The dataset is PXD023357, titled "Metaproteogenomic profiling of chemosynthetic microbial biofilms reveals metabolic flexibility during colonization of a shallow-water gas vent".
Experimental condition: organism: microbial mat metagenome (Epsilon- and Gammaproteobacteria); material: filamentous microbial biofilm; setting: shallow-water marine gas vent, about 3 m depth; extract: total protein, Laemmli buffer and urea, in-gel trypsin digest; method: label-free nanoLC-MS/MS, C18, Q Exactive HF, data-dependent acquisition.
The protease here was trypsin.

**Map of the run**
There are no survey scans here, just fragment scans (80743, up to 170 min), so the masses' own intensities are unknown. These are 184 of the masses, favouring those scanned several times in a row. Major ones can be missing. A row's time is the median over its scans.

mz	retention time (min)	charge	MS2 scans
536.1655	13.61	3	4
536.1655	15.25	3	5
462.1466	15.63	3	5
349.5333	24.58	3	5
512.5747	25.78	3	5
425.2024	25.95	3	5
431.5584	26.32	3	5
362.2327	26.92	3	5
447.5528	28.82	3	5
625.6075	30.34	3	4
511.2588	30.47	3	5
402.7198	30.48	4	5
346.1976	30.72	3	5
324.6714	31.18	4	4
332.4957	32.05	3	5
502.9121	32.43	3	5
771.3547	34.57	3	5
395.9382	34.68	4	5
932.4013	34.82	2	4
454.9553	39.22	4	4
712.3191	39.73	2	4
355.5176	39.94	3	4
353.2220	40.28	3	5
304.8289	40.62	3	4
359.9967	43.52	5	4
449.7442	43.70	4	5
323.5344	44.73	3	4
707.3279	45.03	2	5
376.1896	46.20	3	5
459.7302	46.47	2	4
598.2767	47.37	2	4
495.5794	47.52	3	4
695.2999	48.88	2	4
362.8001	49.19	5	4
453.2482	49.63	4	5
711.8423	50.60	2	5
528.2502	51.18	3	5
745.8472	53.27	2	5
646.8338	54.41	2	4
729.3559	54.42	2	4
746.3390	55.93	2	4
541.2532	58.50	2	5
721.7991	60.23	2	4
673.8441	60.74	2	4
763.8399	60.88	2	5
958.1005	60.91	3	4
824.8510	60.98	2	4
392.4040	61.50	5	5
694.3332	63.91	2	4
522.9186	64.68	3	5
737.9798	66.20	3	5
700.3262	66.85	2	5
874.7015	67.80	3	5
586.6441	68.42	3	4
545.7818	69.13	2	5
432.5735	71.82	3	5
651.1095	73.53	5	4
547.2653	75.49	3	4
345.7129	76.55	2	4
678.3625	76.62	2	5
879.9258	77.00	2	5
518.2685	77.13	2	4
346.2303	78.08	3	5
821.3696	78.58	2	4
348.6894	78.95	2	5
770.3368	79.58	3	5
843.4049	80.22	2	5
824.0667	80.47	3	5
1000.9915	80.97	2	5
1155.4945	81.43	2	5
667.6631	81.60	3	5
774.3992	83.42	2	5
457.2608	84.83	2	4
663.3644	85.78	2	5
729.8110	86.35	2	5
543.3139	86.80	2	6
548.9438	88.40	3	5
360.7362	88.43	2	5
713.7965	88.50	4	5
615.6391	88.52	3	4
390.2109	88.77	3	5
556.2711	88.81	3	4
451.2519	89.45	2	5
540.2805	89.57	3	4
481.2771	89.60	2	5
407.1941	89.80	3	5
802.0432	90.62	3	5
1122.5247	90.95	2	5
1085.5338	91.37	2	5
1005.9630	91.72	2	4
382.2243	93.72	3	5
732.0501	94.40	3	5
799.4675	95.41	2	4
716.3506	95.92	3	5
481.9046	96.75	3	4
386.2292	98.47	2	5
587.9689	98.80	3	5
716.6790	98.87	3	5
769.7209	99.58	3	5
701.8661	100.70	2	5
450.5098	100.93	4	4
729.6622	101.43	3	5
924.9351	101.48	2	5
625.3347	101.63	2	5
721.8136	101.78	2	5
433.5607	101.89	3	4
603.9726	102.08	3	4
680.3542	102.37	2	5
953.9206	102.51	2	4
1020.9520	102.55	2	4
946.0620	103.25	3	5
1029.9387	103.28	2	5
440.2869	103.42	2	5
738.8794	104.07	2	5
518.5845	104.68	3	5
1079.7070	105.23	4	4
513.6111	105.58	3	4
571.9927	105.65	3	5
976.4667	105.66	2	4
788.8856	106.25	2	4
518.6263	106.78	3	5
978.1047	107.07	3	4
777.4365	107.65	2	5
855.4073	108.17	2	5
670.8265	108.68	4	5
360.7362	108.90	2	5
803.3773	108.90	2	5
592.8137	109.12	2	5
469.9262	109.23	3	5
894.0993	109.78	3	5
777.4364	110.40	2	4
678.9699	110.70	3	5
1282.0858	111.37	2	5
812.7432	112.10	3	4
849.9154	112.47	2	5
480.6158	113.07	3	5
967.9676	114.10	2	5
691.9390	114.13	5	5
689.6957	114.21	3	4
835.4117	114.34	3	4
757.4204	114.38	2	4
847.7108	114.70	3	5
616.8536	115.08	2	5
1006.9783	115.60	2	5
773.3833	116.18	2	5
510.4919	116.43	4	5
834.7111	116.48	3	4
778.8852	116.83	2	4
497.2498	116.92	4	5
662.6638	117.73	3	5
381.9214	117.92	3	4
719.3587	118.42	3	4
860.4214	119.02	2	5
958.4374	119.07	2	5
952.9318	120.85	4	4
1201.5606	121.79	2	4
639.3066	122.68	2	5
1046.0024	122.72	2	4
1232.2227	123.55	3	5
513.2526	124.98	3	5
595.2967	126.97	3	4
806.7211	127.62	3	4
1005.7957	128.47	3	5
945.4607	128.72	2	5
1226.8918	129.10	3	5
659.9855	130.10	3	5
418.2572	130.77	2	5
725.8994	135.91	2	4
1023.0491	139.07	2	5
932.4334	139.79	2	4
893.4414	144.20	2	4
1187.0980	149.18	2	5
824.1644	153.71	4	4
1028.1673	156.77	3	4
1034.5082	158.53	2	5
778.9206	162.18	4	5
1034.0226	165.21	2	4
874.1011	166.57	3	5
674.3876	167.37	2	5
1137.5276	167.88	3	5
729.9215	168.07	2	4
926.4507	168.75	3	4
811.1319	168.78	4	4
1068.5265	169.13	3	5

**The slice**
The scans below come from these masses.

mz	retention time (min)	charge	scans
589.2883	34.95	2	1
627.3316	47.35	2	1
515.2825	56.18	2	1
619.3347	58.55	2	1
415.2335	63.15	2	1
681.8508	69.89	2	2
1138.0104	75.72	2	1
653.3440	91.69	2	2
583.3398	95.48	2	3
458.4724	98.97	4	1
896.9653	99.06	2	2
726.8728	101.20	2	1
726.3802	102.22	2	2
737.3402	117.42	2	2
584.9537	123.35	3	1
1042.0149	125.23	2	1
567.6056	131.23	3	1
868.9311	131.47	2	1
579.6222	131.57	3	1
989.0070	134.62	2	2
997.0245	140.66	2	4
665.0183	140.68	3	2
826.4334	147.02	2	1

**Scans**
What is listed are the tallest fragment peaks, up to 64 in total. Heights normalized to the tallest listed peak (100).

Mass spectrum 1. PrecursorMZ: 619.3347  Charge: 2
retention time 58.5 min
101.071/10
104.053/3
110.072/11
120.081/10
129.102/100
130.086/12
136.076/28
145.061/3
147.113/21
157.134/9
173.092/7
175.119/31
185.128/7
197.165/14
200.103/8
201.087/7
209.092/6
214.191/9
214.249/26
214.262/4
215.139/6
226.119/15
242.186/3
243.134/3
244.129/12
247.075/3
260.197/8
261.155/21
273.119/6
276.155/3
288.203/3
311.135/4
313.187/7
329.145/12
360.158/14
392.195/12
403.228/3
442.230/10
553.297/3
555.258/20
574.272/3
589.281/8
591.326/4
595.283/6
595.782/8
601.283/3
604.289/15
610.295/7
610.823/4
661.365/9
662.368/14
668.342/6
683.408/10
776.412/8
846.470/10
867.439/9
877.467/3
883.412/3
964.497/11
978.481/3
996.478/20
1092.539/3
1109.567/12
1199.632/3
ID: KIEAQIYMNK
Match confidence: high, 99%
Also possible: n/a
Peak annotations: 147.11 y1 | 261.16 y2 | 392.20 y3 | 555.26 y4 | 668.34 y5 | 867.44 y7 | 996.48 y8 | 1109.57 y9 | 242.19 b2 | 683.41 b6 | 846.47 b7 | 129.10 y1-18 | 130.09 y1-17 | 244.13 y2-17 | 1092.54 y9-17 | 553.30 b5-17 | 214.19 a2 | 610.82 p-17^2 | 311.14 internal-EAQ-18 | 313.19 internal-AQI | 329.15 internal-EAQ | 442.23 internal-IEAQ | 101.07 immonium Q | 104.05 immonium M | 136.08 immonium Y

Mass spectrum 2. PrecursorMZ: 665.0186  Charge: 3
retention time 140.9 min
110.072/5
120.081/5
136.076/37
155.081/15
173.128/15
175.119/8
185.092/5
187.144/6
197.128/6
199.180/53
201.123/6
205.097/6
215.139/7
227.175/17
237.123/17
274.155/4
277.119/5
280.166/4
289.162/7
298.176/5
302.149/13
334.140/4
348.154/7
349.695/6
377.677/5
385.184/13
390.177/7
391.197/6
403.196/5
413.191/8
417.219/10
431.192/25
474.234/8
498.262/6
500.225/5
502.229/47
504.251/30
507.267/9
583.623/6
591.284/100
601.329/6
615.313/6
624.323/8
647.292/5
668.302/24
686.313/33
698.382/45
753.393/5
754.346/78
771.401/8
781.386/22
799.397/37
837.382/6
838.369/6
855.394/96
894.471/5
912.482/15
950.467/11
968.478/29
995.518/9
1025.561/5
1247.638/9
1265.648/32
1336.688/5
ID: LIPGFEAPSILTYSSQNR
Match confidence: high, 99%
Also possible: n/a
Peak annotations: 175.12 y1 | 289.16 y2 | 417.22 y3 | 504.25 y4 | 591.28 y5 | 754.35 y6 | 377.68 y6^2 | 855.39 y7 | 968.48 y8 | 1265.65 y11 | 1336.69 y12 | 227.18 b2 | 912.48 b9 | 1025.56 b10 | 837.38 y7-18 | 838.37 y7-17 | 950.47 y8-18 | 1247.64 y11-18 | 624.32 y11-18^2 | 894.47 b9-18 | 199.18 a2 | 155.08 internal-PG | 173.13 internal-SI-28 | 185.09 internal-PS | 187.14 internal-LT-28 | 197.13 internal-LT-18 | 201.12 internal-SI | 205.10 internal-GF | 215.14 internal-LT | 277.12 internal-FE | 280.17 internal-PSI-18 | 298.18 internal-PSI | 302.15 internal-PGF | 334.14 internal-GFE | 348.15 internal-FEA | 431.19 internal-PGFE | 502.23 internal-PGFEA | 120.08 immonium F | 136.08 immonium Y

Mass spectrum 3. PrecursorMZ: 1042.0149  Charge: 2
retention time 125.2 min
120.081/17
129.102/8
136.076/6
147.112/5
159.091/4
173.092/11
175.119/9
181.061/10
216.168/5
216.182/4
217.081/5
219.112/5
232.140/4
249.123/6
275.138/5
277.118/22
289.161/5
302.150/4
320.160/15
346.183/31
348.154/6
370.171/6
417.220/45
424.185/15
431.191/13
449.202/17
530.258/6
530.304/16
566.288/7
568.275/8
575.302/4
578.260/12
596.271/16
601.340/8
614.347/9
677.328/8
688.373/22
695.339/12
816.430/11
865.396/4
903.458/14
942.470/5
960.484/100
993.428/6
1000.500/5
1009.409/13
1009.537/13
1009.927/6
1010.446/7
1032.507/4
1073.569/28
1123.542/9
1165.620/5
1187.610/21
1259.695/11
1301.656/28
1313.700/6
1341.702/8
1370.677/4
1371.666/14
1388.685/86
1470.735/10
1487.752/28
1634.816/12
ID: TAFEFVSNNIGSQSAIAGGGR
Match confidence: high, 99%
Also possible: n/a
Peak annotations: 175.12 y1 | 232.14 y2 | 289.16 y3 | 346.18 y4 | 417.22 y5 | 530.30 y6 | 601.34 y7 | 688.37 y8 | 816.43 y9 | 903.46 y10 | 960.48 y11 | 1073.57 y12 | 1187.61 y13 | 1301.66 y14 | 1388.69 y15 | 1487.75 y16 | 1634.82 y17 | 173.09 b2 | 320.16 b3 | 449.20 b4 | 596.27 b5 | 695.34 b6 | 1010.45 b9 | 1123.54 b10 | 942.47 y11-18 | 1370.68 y15-18 | 1371.67 y15-17 | 1470.74 y16-17 | 302.15 b3-18 | 431.19 b4-18 | 578.26 b5-18 | 677.33 b6-18 | 993.43 b9-17 | 568.28 a5 | 219.11 internal-AF | 249.12 internal-FE-28 | 277.12 internal-FE | 348.15 internal-AFE | 424.19 internal-FEF | 120.08 immonium F

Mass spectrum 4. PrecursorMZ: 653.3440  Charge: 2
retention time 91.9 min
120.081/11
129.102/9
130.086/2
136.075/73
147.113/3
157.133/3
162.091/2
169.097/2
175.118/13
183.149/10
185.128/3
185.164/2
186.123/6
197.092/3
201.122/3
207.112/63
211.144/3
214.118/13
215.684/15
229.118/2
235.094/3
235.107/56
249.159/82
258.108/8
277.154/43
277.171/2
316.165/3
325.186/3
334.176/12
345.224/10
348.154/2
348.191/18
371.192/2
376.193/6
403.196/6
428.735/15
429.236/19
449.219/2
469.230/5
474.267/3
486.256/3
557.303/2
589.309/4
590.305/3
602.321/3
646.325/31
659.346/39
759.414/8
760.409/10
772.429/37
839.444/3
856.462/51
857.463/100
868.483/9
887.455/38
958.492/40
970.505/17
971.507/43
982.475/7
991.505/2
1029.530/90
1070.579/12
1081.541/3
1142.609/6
ID: no peptide assigned

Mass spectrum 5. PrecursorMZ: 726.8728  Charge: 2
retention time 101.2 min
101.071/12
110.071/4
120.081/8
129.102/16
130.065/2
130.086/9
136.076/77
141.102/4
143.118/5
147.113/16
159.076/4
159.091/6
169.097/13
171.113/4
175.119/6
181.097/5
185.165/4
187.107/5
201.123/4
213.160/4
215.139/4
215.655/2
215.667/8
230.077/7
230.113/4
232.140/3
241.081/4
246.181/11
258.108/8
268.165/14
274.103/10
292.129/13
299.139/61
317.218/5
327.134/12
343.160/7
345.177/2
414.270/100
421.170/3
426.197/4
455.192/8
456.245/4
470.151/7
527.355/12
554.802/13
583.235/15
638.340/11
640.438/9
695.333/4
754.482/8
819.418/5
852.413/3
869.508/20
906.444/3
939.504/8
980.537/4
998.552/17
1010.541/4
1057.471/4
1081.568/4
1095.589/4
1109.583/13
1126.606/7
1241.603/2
ID: YYQEN(deam)NLLPAVK
Match confidence: fairly high, 95%
Also possible: n/a
Peak annotations: 147.11 y1 | 246.18 y2 | 317.22 y3 | 414.27 y4 | 527.36 y5 | 640.44 y6 | 754.48 y7 | 869.51 y8 | 998.55 y9 | 1126.61 y10 | 327.13 b2 | 455.19 b3 | 129.10 y1-18 | 130.09 y1-17 | 980.54 y9-18 | 1109.58 y10-17 | 554.80 y10-18^2 | 299.14 a2 | 141.10 internal-PA-28 | 143.12 internal-AV-28 | 169.10 internal-PA | 171.11 internal-AV | 230.08 internal-N(deam)N | 230.11 internal-QE-28 | 258.11 internal-QE | 268.17 internal-PAV | 292.13 internal-YQ | 343.16 internal-N(deam)NL | 421.17 internal-YQE | 456.25 internal-N(deam)NLL | 101.07 immonium Q | 136.08 immonium Y

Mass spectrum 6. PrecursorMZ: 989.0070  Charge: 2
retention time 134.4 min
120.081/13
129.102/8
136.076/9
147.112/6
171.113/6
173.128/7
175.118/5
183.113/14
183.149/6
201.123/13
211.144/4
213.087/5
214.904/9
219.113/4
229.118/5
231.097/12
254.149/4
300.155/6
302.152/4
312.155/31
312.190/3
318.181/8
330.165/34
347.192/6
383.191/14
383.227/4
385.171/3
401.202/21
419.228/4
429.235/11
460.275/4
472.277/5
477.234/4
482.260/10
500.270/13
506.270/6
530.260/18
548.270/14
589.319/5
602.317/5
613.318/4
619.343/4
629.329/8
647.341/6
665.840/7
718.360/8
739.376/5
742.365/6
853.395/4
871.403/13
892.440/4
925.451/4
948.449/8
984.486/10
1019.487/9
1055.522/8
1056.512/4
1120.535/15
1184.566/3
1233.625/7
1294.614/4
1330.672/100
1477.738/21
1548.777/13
ID: none found

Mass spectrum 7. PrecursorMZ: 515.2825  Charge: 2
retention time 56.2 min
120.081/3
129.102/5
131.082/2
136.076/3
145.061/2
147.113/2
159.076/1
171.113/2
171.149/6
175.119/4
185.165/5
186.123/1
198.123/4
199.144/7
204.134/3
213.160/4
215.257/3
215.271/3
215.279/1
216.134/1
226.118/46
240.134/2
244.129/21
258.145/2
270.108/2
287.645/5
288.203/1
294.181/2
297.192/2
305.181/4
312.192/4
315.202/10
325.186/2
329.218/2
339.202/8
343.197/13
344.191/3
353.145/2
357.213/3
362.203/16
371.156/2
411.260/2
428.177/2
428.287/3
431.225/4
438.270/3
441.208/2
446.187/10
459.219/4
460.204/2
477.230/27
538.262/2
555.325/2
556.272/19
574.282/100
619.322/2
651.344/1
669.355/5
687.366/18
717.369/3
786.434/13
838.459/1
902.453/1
ID: GSVVLPN(deam)GTGK
Match confidence: high, 99%
Also possible: n/a
Peak annotations: 147.11 y1 | 204.13 y2 | 305.18 y3 | 362.20 y4 | 477.23 y5 | 574.28 y6 | 287.65 y6^2 | 687.37 y7 | 344.19 y7^2 | 786.43 y8 | 145.06 b2 | 244.13 b3 | 343.20 b4 | 129.10 y1-18 | 186.12 y2-18 | 459.22 y5-18 | 460.20 y5-17 | 556.27 y6-18 | 669.36 y7-18 | 226.12 b3-18 | 325.19 b4-18 | 438.27 b5-18 | 216.13 a3 | 315.20 a4 | 131.08 internal-GT-28 | 159.08 internal-GT | 171.15 internal-VV-28 | 185.17 internal-VL-28 | 199.14 internal-VV | 213.16 internal-VL | 270.11 internal-PN(deam)G | 371.16 internal-PN(deam)GT | 428.18 internal-PN(deam)GTG

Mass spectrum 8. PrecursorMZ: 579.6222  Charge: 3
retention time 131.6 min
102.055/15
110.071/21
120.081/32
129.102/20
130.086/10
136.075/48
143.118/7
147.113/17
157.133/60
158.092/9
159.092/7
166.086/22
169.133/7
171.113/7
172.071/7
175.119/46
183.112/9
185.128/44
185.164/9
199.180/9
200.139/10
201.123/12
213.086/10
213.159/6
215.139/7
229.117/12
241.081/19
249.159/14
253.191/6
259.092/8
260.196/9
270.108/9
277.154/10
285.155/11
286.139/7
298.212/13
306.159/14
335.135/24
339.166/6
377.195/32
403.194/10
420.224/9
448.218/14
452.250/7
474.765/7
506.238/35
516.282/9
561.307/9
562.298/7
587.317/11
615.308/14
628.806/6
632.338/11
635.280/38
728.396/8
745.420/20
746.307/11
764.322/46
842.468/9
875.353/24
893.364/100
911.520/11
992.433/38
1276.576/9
ID: ALLYGNIVEEEEAMR
Match confidence: high, 99%
Also possible: n/a
Peak annotations: 175.12 y1 | 306.16 y2 | 377.20 y3 | 506.24 y4 | 635.28 y5 | 764.32 y6 | 893.36 y7 | 992.43 y8 | 1276.58 y11 | 185.13 b2 | 298.21 b3 | 632.34 b6 | 745.42 b7 | 158.09 y1-17 | 746.31 y6-18 | 875.35 y7-18 | 615.31 b6-17 | 728.40 b7-17 | 157.13 a2 | 172.07 internal-GN | 185.16 internal-IV-28 | 201.12 internal-VE-28 | 213.16 internal-IV | 229.12 internal-VE | 241.08 internal-EE-18 | 249.16 internal-LY-28 | 259.09 internal-EE | 277.15 internal-LY | 285.16 internal-GNI | 335.14 internal-YGN | 448.22 internal-LYGN | 102.06 immonium E | 136.08 immonium Y

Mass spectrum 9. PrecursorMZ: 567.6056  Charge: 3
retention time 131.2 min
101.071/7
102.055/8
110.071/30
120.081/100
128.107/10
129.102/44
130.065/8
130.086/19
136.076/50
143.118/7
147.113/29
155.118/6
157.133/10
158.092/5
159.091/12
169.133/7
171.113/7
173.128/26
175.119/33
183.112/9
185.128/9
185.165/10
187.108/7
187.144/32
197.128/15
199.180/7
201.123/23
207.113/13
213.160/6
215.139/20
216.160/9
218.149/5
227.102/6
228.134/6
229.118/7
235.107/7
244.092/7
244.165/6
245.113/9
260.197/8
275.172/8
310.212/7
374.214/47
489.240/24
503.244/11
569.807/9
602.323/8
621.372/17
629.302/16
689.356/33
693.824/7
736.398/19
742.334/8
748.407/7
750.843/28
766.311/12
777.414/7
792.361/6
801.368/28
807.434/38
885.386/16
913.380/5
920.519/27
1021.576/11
ID: VTNEWNFVSLDGAAR with a sodium ion in place of a proton (+21.982 Da); the site is not settled
Match confidence: fairly high, 90%
Also possible: n/a
Peak annotations: 175.12 y1 | 374.21 y4 | 489.24 y5 | 602.32 y6 | 689.36 y7 | 693.82 y12^2 | 750.84 y13^2 | 801.37 y14^2 | 201.12 b2 | 766.31 b6 | 913.38 b7 | 158.09 y1-17 | 742.33 y13-17^2 | 792.36 y14-18^2 | 183.11 b2-18 | 173.13 a2 | 885.39 a7 | 244.09 internal-DGA | 120.08 immonium F | 159.09 immonium W

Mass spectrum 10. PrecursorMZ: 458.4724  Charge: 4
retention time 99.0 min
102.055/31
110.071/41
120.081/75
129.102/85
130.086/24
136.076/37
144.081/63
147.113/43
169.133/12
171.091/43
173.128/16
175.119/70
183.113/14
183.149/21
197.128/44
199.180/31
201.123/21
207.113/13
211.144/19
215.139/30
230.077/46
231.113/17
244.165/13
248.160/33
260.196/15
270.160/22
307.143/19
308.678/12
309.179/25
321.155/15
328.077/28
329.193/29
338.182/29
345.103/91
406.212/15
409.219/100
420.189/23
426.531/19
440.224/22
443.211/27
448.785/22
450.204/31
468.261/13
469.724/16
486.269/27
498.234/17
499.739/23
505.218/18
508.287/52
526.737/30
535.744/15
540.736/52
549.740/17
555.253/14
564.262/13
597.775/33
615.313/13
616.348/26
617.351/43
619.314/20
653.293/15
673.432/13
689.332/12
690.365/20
ID: unassigned

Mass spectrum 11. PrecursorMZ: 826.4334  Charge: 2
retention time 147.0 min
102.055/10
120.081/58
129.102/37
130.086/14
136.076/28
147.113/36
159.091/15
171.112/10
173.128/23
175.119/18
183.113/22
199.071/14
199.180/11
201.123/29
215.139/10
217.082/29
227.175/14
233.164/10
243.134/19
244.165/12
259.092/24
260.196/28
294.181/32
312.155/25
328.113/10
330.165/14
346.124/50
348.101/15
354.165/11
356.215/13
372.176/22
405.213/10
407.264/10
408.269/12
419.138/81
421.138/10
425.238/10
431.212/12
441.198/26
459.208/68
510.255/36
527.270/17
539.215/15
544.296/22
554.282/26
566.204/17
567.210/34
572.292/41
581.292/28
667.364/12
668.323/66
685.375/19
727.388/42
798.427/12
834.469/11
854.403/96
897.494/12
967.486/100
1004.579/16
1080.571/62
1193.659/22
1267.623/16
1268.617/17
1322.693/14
ID: LSEELILWSASEFK
Match confidence: high, 99%
Also possible: n/a
Peak annotations: 147.11 y1 | 294.18 y2 | 510.26 y4 | 581.29 y5 | 668.32 y6 | 854.40 y7 | 967.49 y8 | 1080.57 y9 | 1193.66 y10 | 1322.69 y11 | 201.12 b2 | 330.17 b3 | 459.21 b4 | 572.29 b5 | 685.38 b6 | 129.10 y1-18 | 130.09 y1-17 | 405.21 y3-18 | 183.11 b2-18 | 312.16 b3-18 | 441.20 b4-18 | 554.28 b5-18 | 667.36 b6-18 | 173.13 a2 | 431.21 a4 | 544.30 a5 | 199.07 internal-SE-18 | 199.18 internal-LI-28 | 215.14 internal-EL-28 | 217.08 internal-SE | 227.18 internal-LI | 243.13 internal-EL | 259.09 internal-EE | 328.11 internal-SEE-18 | 346.12 internal-SEE | 354.17 internal-EEL-18 | 356.22 internal-ELI | 372.18 internal-EEL | 102.06 immonium E | 120.08 immonium F | 159.09 immonium W

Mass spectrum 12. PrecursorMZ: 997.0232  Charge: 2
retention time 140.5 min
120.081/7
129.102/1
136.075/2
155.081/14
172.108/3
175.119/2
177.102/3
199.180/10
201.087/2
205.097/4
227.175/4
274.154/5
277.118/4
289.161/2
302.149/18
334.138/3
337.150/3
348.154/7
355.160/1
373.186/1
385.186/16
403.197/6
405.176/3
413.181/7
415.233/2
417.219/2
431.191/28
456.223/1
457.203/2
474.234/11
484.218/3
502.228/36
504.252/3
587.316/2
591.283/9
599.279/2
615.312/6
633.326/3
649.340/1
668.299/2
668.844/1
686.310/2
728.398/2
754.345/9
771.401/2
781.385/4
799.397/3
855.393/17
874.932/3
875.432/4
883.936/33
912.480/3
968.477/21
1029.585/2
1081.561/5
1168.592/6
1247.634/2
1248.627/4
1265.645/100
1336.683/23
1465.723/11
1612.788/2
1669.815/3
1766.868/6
Same neutral mass as scan 2, in a different charge state and at about the same time. Shared peaks include that scan's y3, y4, y5, y6, y7, y8, y11 and y12.
ID: LIPGFEAPSILTYSSQNR
Match confidence: high, 99%
Also possible: n/a
Peak annotations: 175.12 y1 | 289.16 y2 | 417.22 y3 | 504.25 y4 | 591.28 y5 | 754.35 y6 | 855.39 y7 | 968.48 y8 | 1081.56 y9 | 1168.59 y10 | 1265.65 y11 | 633.33 y11^2 | 1336.68 y12 | 668.84 y12^2 | 1465.72 y13 | 1612.79 y14 | 1669.82 y15 | 1766.87 y16 | 883.94 y16^2 | 227.18 b2 | 728.40 b7 | 912.48 b9 | 1247.63 y11-18 | 1248.63 y11-17 | 874.93 y16-18^2 | 875.43 y16-17^2 | 199.18 a2 | 155.08 internal-PG | 177.10 internal-GF-28 | 201.09 internal-EA | 205.10 internal-GF | 277.12 internal-FE | 302.15 internal-PGF | 334.14 internal-GFE | 348.15 internal-FEA | 405.18 internal-GFEA | 415.23 internal-IPGF | 431.19 internal-PGFE | 502.23 internal-PGFEA | 599.28 internal-PGFEAP | 120.08 immonium F | 136.08 immonium Y

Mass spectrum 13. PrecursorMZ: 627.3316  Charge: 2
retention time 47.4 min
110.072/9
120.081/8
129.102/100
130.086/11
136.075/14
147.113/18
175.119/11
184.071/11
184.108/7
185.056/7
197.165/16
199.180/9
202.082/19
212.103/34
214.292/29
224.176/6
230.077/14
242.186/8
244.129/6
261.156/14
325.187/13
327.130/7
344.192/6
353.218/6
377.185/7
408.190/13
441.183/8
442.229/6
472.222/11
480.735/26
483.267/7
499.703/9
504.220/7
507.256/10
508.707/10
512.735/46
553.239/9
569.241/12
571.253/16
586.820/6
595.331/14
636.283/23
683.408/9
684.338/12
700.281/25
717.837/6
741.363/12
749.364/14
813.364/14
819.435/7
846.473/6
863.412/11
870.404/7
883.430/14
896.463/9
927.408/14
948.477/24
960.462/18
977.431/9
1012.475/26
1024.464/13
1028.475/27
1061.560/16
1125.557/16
Against scan 1, the neutral mass is about 15.99 Da heavier. Shared peaks include scan 1's b2, b6, b7, y1 and y2. Moved by the same mass: scan 1's y3 to 408.19, y4 to 571.25, y5 to 684.34, y7 to 883.43, y8 to 1012.48.
ID: KIEAQIYM(ox)NK
Match confidence: high, 99%
Also possible: n/a
Peak annotations: 147.11 y1 | 261.16 y2 | 408.19 y3 | 571.25 y4 | 684.34 y5 | 883.43 y7 | 1012.48 y8 | 1125.56 y9 | 242.19 b2 | 683.41 b6 | 846.47 b7 | 129.10 y1-18 | 130.09 y1-17 | 244.13 y2-17 | 344.19 y3-64 | 507.26 y4-64 | 553.24 y4-18 | 819.44 y7-64 | 948.48 y8-64 | 1061.56 y9-64 | 224.18 b2-18 | 353.22 b3-18 | 595.33 p-64^2 | 442.23 internal-IEAQ | 136.08 immonium Y

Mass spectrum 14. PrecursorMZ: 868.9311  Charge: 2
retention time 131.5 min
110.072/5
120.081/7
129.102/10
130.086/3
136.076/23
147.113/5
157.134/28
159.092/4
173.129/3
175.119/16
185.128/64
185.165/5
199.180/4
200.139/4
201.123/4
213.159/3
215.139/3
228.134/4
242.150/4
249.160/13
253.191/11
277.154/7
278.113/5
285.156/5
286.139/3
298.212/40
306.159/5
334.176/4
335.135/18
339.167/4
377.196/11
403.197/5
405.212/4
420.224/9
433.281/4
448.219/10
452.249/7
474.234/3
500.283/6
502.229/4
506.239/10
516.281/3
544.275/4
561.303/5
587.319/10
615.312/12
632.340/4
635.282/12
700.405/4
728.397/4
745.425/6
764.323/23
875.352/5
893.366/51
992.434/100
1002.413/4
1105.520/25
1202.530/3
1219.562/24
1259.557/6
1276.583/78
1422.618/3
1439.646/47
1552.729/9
Same neutral mass as scan 8, at another charge and at about the same time. The peaks in common include scan 8's y2, y3, y4, y5, y6, y7, y8 and y11.
ID: ALLYGNIVEEEEAMR
Match confidence: high, 99%
Also possible: n/a
Peak annotations: 175.12 y1 | 306.16 y2 | 377.20 y3 | 506.24 y4 | 635.28 y5 | 764.32 y6 | 893.37 y7 | 992.43 y8 | 1105.52 y9 | 1219.56 y10 | 1276.58 y11 | 1439.65 y12 | 1552.73 y13 | 185.13 b2 | 298.21 b3 | 632.34 b6 | 745.43 b7 | 875.35 y7-18 | 1202.53 y10-17 | 1259.56 y11-17 | 1422.62 y12-17 | 500.28 b5-18 | 615.31 b6-17 | 728.40 b7-17 | 157.13 a2 | 185.17 internal-IV-28 | 200.14 internal-NI-28 | 213.16 internal-IV | 228.13 internal-NI | 249.16 internal-LY-28 | 277.15 internal-LY | 285.16 internal-GNI | 334.18 internal-LYG | 335.14 internal-YGN | 448.22 internal-LYGN | 136.08 immonium Y

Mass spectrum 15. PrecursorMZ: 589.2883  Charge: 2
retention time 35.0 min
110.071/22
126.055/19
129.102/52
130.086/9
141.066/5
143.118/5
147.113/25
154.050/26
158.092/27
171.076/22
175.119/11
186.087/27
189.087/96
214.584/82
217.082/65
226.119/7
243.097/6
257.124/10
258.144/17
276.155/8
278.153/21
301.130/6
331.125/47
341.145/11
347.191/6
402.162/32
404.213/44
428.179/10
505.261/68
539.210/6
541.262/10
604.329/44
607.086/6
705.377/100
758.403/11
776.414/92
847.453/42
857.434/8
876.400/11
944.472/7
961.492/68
ID: unknown

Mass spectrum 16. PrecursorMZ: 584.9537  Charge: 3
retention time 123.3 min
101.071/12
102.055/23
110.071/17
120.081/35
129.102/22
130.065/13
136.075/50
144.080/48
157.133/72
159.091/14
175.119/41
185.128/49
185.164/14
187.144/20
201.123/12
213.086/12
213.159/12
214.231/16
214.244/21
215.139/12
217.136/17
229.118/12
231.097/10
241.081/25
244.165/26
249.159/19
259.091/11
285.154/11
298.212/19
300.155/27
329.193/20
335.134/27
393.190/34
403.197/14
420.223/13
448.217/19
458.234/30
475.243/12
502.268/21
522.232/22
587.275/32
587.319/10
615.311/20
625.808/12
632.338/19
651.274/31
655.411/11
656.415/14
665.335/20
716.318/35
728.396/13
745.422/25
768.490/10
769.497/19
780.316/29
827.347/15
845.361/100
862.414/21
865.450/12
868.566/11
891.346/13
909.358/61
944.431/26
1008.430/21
Relative to scan 14, this peptide measures about 15.99 Da heavier. The peaks in common include that scan's b2, b3, b6, b7 and y1. Moved by the same mass: that scan's y3 to 393.19, y4 to 522.23, y5 to 651.27, y6 to 780.32, y7 to 909.36.
ID: ALLYGNIVEEEEAM(ox)R
Match confidence: high, 99%
Also possible: n/a
Peak annotations: 175.12 y1 | 393.19 y3 | 522.23 y4 | 651.27 y5 | 780.32 y6 | 909.36 y7 | 1008.43 y8 | 185.13 b2 | 298.21 b3 | 632.34 b6 | 745.42 b7 | 329.19 y3-64 | 458.23 y4-64 | 587.28 y5-64 | 716.32 y6-64 | 845.36 y7-64 | 891.35 y7-18 | 944.43 y8-64 | 615.31 b6-17 | 728.40 b7-17 | 157.13 a2 | 285.15 internal-GNI | 335.13 internal-YGN | 448.22 internal-LYGN | 102.06 immonium E | 136.08 immonium Y

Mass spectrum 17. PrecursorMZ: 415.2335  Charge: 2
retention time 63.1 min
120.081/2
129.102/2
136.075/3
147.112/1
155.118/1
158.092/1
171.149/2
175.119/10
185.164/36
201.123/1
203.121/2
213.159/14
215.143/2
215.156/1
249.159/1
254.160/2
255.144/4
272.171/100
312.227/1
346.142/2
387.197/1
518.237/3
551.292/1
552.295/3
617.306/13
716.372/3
ID: LVVMDPR
Match confidence: low, 55%
Also possible: IVVMDPR (low, 45%)
Peak annotations under the best match: 175.12 y1 | 272.17 y2 | 387.20 y3 | 518.24 y4 | 617.31 y5 | 716.37 y6 | 213.16 b2 | 312.23 b3 | 158.09 y1-17 | 254.16 y2-18 | 255.14 y2-17 | 185.16 a2 | 346.14 internal-VMD

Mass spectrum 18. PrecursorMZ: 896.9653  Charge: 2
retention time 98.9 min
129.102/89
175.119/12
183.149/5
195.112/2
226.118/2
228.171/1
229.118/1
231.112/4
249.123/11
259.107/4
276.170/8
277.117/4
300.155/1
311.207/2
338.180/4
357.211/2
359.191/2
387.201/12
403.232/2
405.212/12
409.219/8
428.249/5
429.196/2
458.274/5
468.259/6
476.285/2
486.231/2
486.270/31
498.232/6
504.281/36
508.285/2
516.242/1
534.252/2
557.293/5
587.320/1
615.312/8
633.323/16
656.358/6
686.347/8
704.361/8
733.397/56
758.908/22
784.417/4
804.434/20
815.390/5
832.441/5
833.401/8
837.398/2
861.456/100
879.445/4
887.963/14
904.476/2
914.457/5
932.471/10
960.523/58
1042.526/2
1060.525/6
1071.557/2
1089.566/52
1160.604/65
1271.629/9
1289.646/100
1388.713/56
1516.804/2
ID: EFKVEAEVGAPQVAYR
Match confidence: high, 99%
Also possible: n/a
Peak annotations: 175.12 y1 | 338.18 y2 | 409.22 y3 | 508.29 y4 | 733.40 y6 | 804.43 y7 | 861.46 y8 | 960.52 y9 | 1089.57 y10 | 1160.60 y11 | 1289.65 y12 | 1388.71 y13 | 1516.80 y14 | 758.91 y14^2 | 832.44 y15^2 | 277.12 b2 | 405.21 b3 | 504.28 b4 | 633.32 b5 | 704.36 b6 | 833.40 b7 | 932.47 b8 | 1060.53 b10 | 1071.56 y10-18 | 1271.63 y12-18 | 259.11 b2-18 | 387.20 b3-18 | 486.27 b4-18 | 615.31 b5-18 | 686.35 b6-18 | 815.39 b7-18 | 914.46 b8-18 | 1042.53 b10-18 | 249.12 a2 | 476.29 a4 | 904.48 a8 | 887.96 p-18^2 | 226.12 internal-PQ | 228.17 internal-KV | 229.12 internal-VE | 276.17 internal-FK | 300.16 internal-VEA | 357.21 internal-KVE | 428.25 internal-KVEA | 429.20 internal-VEAE

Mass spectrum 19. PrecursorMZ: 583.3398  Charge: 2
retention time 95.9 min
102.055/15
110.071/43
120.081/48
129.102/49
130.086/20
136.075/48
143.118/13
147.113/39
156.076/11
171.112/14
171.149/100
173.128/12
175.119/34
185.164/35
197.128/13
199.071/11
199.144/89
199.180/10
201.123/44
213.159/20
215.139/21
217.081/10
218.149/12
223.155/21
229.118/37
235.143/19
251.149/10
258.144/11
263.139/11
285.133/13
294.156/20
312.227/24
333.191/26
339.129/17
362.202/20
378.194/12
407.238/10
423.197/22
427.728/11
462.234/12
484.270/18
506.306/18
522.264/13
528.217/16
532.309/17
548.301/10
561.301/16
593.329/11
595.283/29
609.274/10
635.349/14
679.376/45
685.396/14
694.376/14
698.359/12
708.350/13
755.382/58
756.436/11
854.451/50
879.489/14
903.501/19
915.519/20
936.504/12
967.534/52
ID: unassigned

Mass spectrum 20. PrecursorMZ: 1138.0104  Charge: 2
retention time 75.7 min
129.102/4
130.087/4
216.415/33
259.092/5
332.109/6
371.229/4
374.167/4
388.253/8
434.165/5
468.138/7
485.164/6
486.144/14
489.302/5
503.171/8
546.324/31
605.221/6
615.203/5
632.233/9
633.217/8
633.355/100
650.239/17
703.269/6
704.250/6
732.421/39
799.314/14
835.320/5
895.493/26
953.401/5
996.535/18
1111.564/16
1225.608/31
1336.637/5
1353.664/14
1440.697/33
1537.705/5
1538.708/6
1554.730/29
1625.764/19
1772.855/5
ID: SEDGNFANSQNDTYVSGTQIK
Match confidence: high, 99%
Also possible: n/a
Peak annotations: 388.25 y3 | 489.30 y4 | 546.32 y5 | 633.36 y6 | 732.42 y7 | 895.49 y8 | 996.54 y9 | 1111.56 y10 | 1225.61 y11 | 1353.66 y12 | 1440.70 y13 | 1554.73 y14 | 1625.76 y15 | 1772.86 y16 | 332.11 b3 | 503.17 b5 | 650.24 b6 | 835.32 b8 | 129.10 y1-18 | 130.09 y1-17 | 371.23 y3-17 | 1336.64 y12-17 | 1537.71 y14-17 | 485.16 b5-18 | 486.14 b5-17 | 632.23 b6-18 | 633.22 b6-17 | 703.27 b7-18 | 704.25 b7-17 | 374.17 internal-SGTQ | 434.17 internal-DGNF | 1538.71 y14-17 isotope

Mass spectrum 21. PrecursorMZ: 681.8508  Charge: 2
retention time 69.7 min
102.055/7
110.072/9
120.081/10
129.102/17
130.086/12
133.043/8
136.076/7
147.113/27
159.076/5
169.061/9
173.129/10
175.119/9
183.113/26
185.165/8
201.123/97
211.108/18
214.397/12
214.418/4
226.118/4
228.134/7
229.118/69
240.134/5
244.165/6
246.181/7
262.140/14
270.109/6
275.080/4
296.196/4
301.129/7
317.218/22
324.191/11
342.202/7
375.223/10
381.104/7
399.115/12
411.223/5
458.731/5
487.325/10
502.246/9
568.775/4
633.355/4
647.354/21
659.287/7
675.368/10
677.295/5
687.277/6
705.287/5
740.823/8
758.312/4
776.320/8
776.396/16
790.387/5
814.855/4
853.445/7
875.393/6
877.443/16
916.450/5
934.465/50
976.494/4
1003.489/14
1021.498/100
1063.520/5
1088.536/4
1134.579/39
ID: EVLSGTEC(cam)GIAVK
Match confidence: medium, 70%
Also possible: none of these (very low, 30%)
Peak annotations: 147.11 y1 | 246.18 y2 | 317.22 y3 | 487.33 y5 | 647.35 y6 | 776.40 y7 | 877.44 y8 | 934.47 y9 | 1021.50 y10 | 1134.58 y11 | 229.12 b2 | 342.20 b3 | 129.10 y1-18 | 130.09 y1-17 | 916.45 y9-18 | 458.73 y9-18^2 | 1003.49 y10-18 | 502.25 y10-18^2 | 211.11 b2-18 | 324.19 b3-18 | 411.22 b4-18 | 102.06 a1 | 201.12 a2 | 159.08 internal-GT | 133.04 immonium C(cam)

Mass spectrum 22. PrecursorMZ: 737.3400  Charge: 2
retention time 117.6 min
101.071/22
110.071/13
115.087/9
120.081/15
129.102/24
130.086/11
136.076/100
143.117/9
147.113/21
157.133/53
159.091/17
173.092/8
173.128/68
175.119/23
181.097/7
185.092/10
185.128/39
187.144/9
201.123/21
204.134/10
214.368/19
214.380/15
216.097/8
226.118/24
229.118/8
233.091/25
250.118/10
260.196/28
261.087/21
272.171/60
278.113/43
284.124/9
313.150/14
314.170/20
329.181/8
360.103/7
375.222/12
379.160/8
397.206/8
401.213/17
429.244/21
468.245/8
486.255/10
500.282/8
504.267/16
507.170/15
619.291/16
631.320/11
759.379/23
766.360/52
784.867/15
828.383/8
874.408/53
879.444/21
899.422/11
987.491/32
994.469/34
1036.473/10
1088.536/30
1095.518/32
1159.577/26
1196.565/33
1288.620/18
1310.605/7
ID: YNTTDLFDQ(deam)DLK
Match confidence: high, 99%
Also possible: n/a
Peak annotations: 147.11 y1 | 260.20 y2 | 375.22 y3 | 504.27 y4 | 619.29 y5 | 766.36 y6 | 879.44 y7 | 994.47 y8 | 1095.52 y9 | 1196.57 y10 | 1310.61 y11 | 278.11 b2 | 379.16 b3 | 129.10 y1-18 | 130.09 y1-17 | 486.26 y4-18 | 261.09 b2-17 | 250.12 a2 | 360.10 internal-DQ(deam)D | 507.17 internal-FDQ(deam)D | 120.08 immonium F | 136.08 immonium Y

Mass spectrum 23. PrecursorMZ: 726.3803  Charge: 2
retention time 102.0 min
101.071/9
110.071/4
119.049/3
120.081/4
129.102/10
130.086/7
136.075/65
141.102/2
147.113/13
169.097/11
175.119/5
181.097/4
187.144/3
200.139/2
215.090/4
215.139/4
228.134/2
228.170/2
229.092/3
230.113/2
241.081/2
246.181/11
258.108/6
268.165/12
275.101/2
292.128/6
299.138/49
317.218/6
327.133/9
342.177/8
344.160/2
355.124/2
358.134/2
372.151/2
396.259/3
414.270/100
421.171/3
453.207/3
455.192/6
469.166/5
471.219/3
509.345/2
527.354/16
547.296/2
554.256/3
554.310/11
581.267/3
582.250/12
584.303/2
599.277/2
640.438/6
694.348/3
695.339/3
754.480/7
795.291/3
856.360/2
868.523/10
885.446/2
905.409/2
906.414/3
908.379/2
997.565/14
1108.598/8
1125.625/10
Compared with scan 5, this peptide measures about 0.98 Da lighter. Shared peaks include that scan's b3, y1, y2, y3, y4, y5, y6 and y7. Moved by the same mass: that scan's y8 to 868.52, y9 to 997.57, y10 to 1125.63.
ID: YYQENNLLPAVK
Match confidence: high, 99%
Also possible: n/a
Peak annotations: 147.11 y1 | 246.18 y2 | 317.22 y3 | 414.27 y4 | 527.35 y5 | 640.44 y6 | 754.48 y7 | 868.52 y8 | 997.57 y9 | 1125.63 y10 | 327.13 b2 | 455.19 b3 | 129.10 y1-18 | 130.09 y1-17 | 228.17 y2-18 | 396.26 y4-18 | 1108.60 y10-17 | 554.31 y10-18^2 | 795.29 b6-17 | 908.38 b7-17 | 299.14 a2 | 141.10 internal-PA-28 | 169.10 internal-PA | 200.14 internal-NL-28 | 228.13 internal-NL | 229.09 internal-NN | 230.11 internal-QE-28 | 258.11 internal-QE | 268.17 internal-PAV | 292.13 internal-YQ | 342.18 internal-NNL | 358.13 internal-ENN | 372.15 internal-QEN | 421.17 internal-YQE | 471.22 internal-ENNL | 101.07 immonium Q | 136.08 immonium Y

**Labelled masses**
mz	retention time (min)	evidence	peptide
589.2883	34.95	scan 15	unlabelled
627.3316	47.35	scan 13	KIEAQIYM(ox)NK
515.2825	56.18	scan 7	GSVVLPN(deam)GTGK
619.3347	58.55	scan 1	KIEAQIYMNK
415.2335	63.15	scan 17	LVVMDPR (I or L uncertain)
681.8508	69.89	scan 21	EVLSGTEC(cam)GIAVK (uncertain)
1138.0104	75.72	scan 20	SEDGNFANSQNDTYVSGTQIK
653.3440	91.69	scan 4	unlabelled
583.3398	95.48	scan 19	unlabelled
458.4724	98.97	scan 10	unlabelled
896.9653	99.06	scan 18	EFKVEAEVGAPQVAYR
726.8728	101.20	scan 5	YYQEN(deam)NLLPAVK
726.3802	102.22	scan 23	YYQENNLLPAVK
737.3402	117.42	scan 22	YNTTDLFDQ(deam)DLK
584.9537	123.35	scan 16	ALLYGNIVEEEEAM(ox)R
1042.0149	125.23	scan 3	TAFEFVSNNIGSQSAIAGGGR
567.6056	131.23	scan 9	VTNEWNFVSLDGAAR with a sodium ion in place of a proton (+21.982 Da) (unlocalised)
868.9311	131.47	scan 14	ALLYGNIVEEEEAMR
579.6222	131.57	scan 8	ALLYGNIVEEEEAMR
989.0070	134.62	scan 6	unlabelled
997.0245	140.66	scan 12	LIPGFEAPSILTYSSQNR
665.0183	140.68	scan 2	LIPGFEAPSILTYSSQNR
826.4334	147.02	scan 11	LSEELILWSASEFK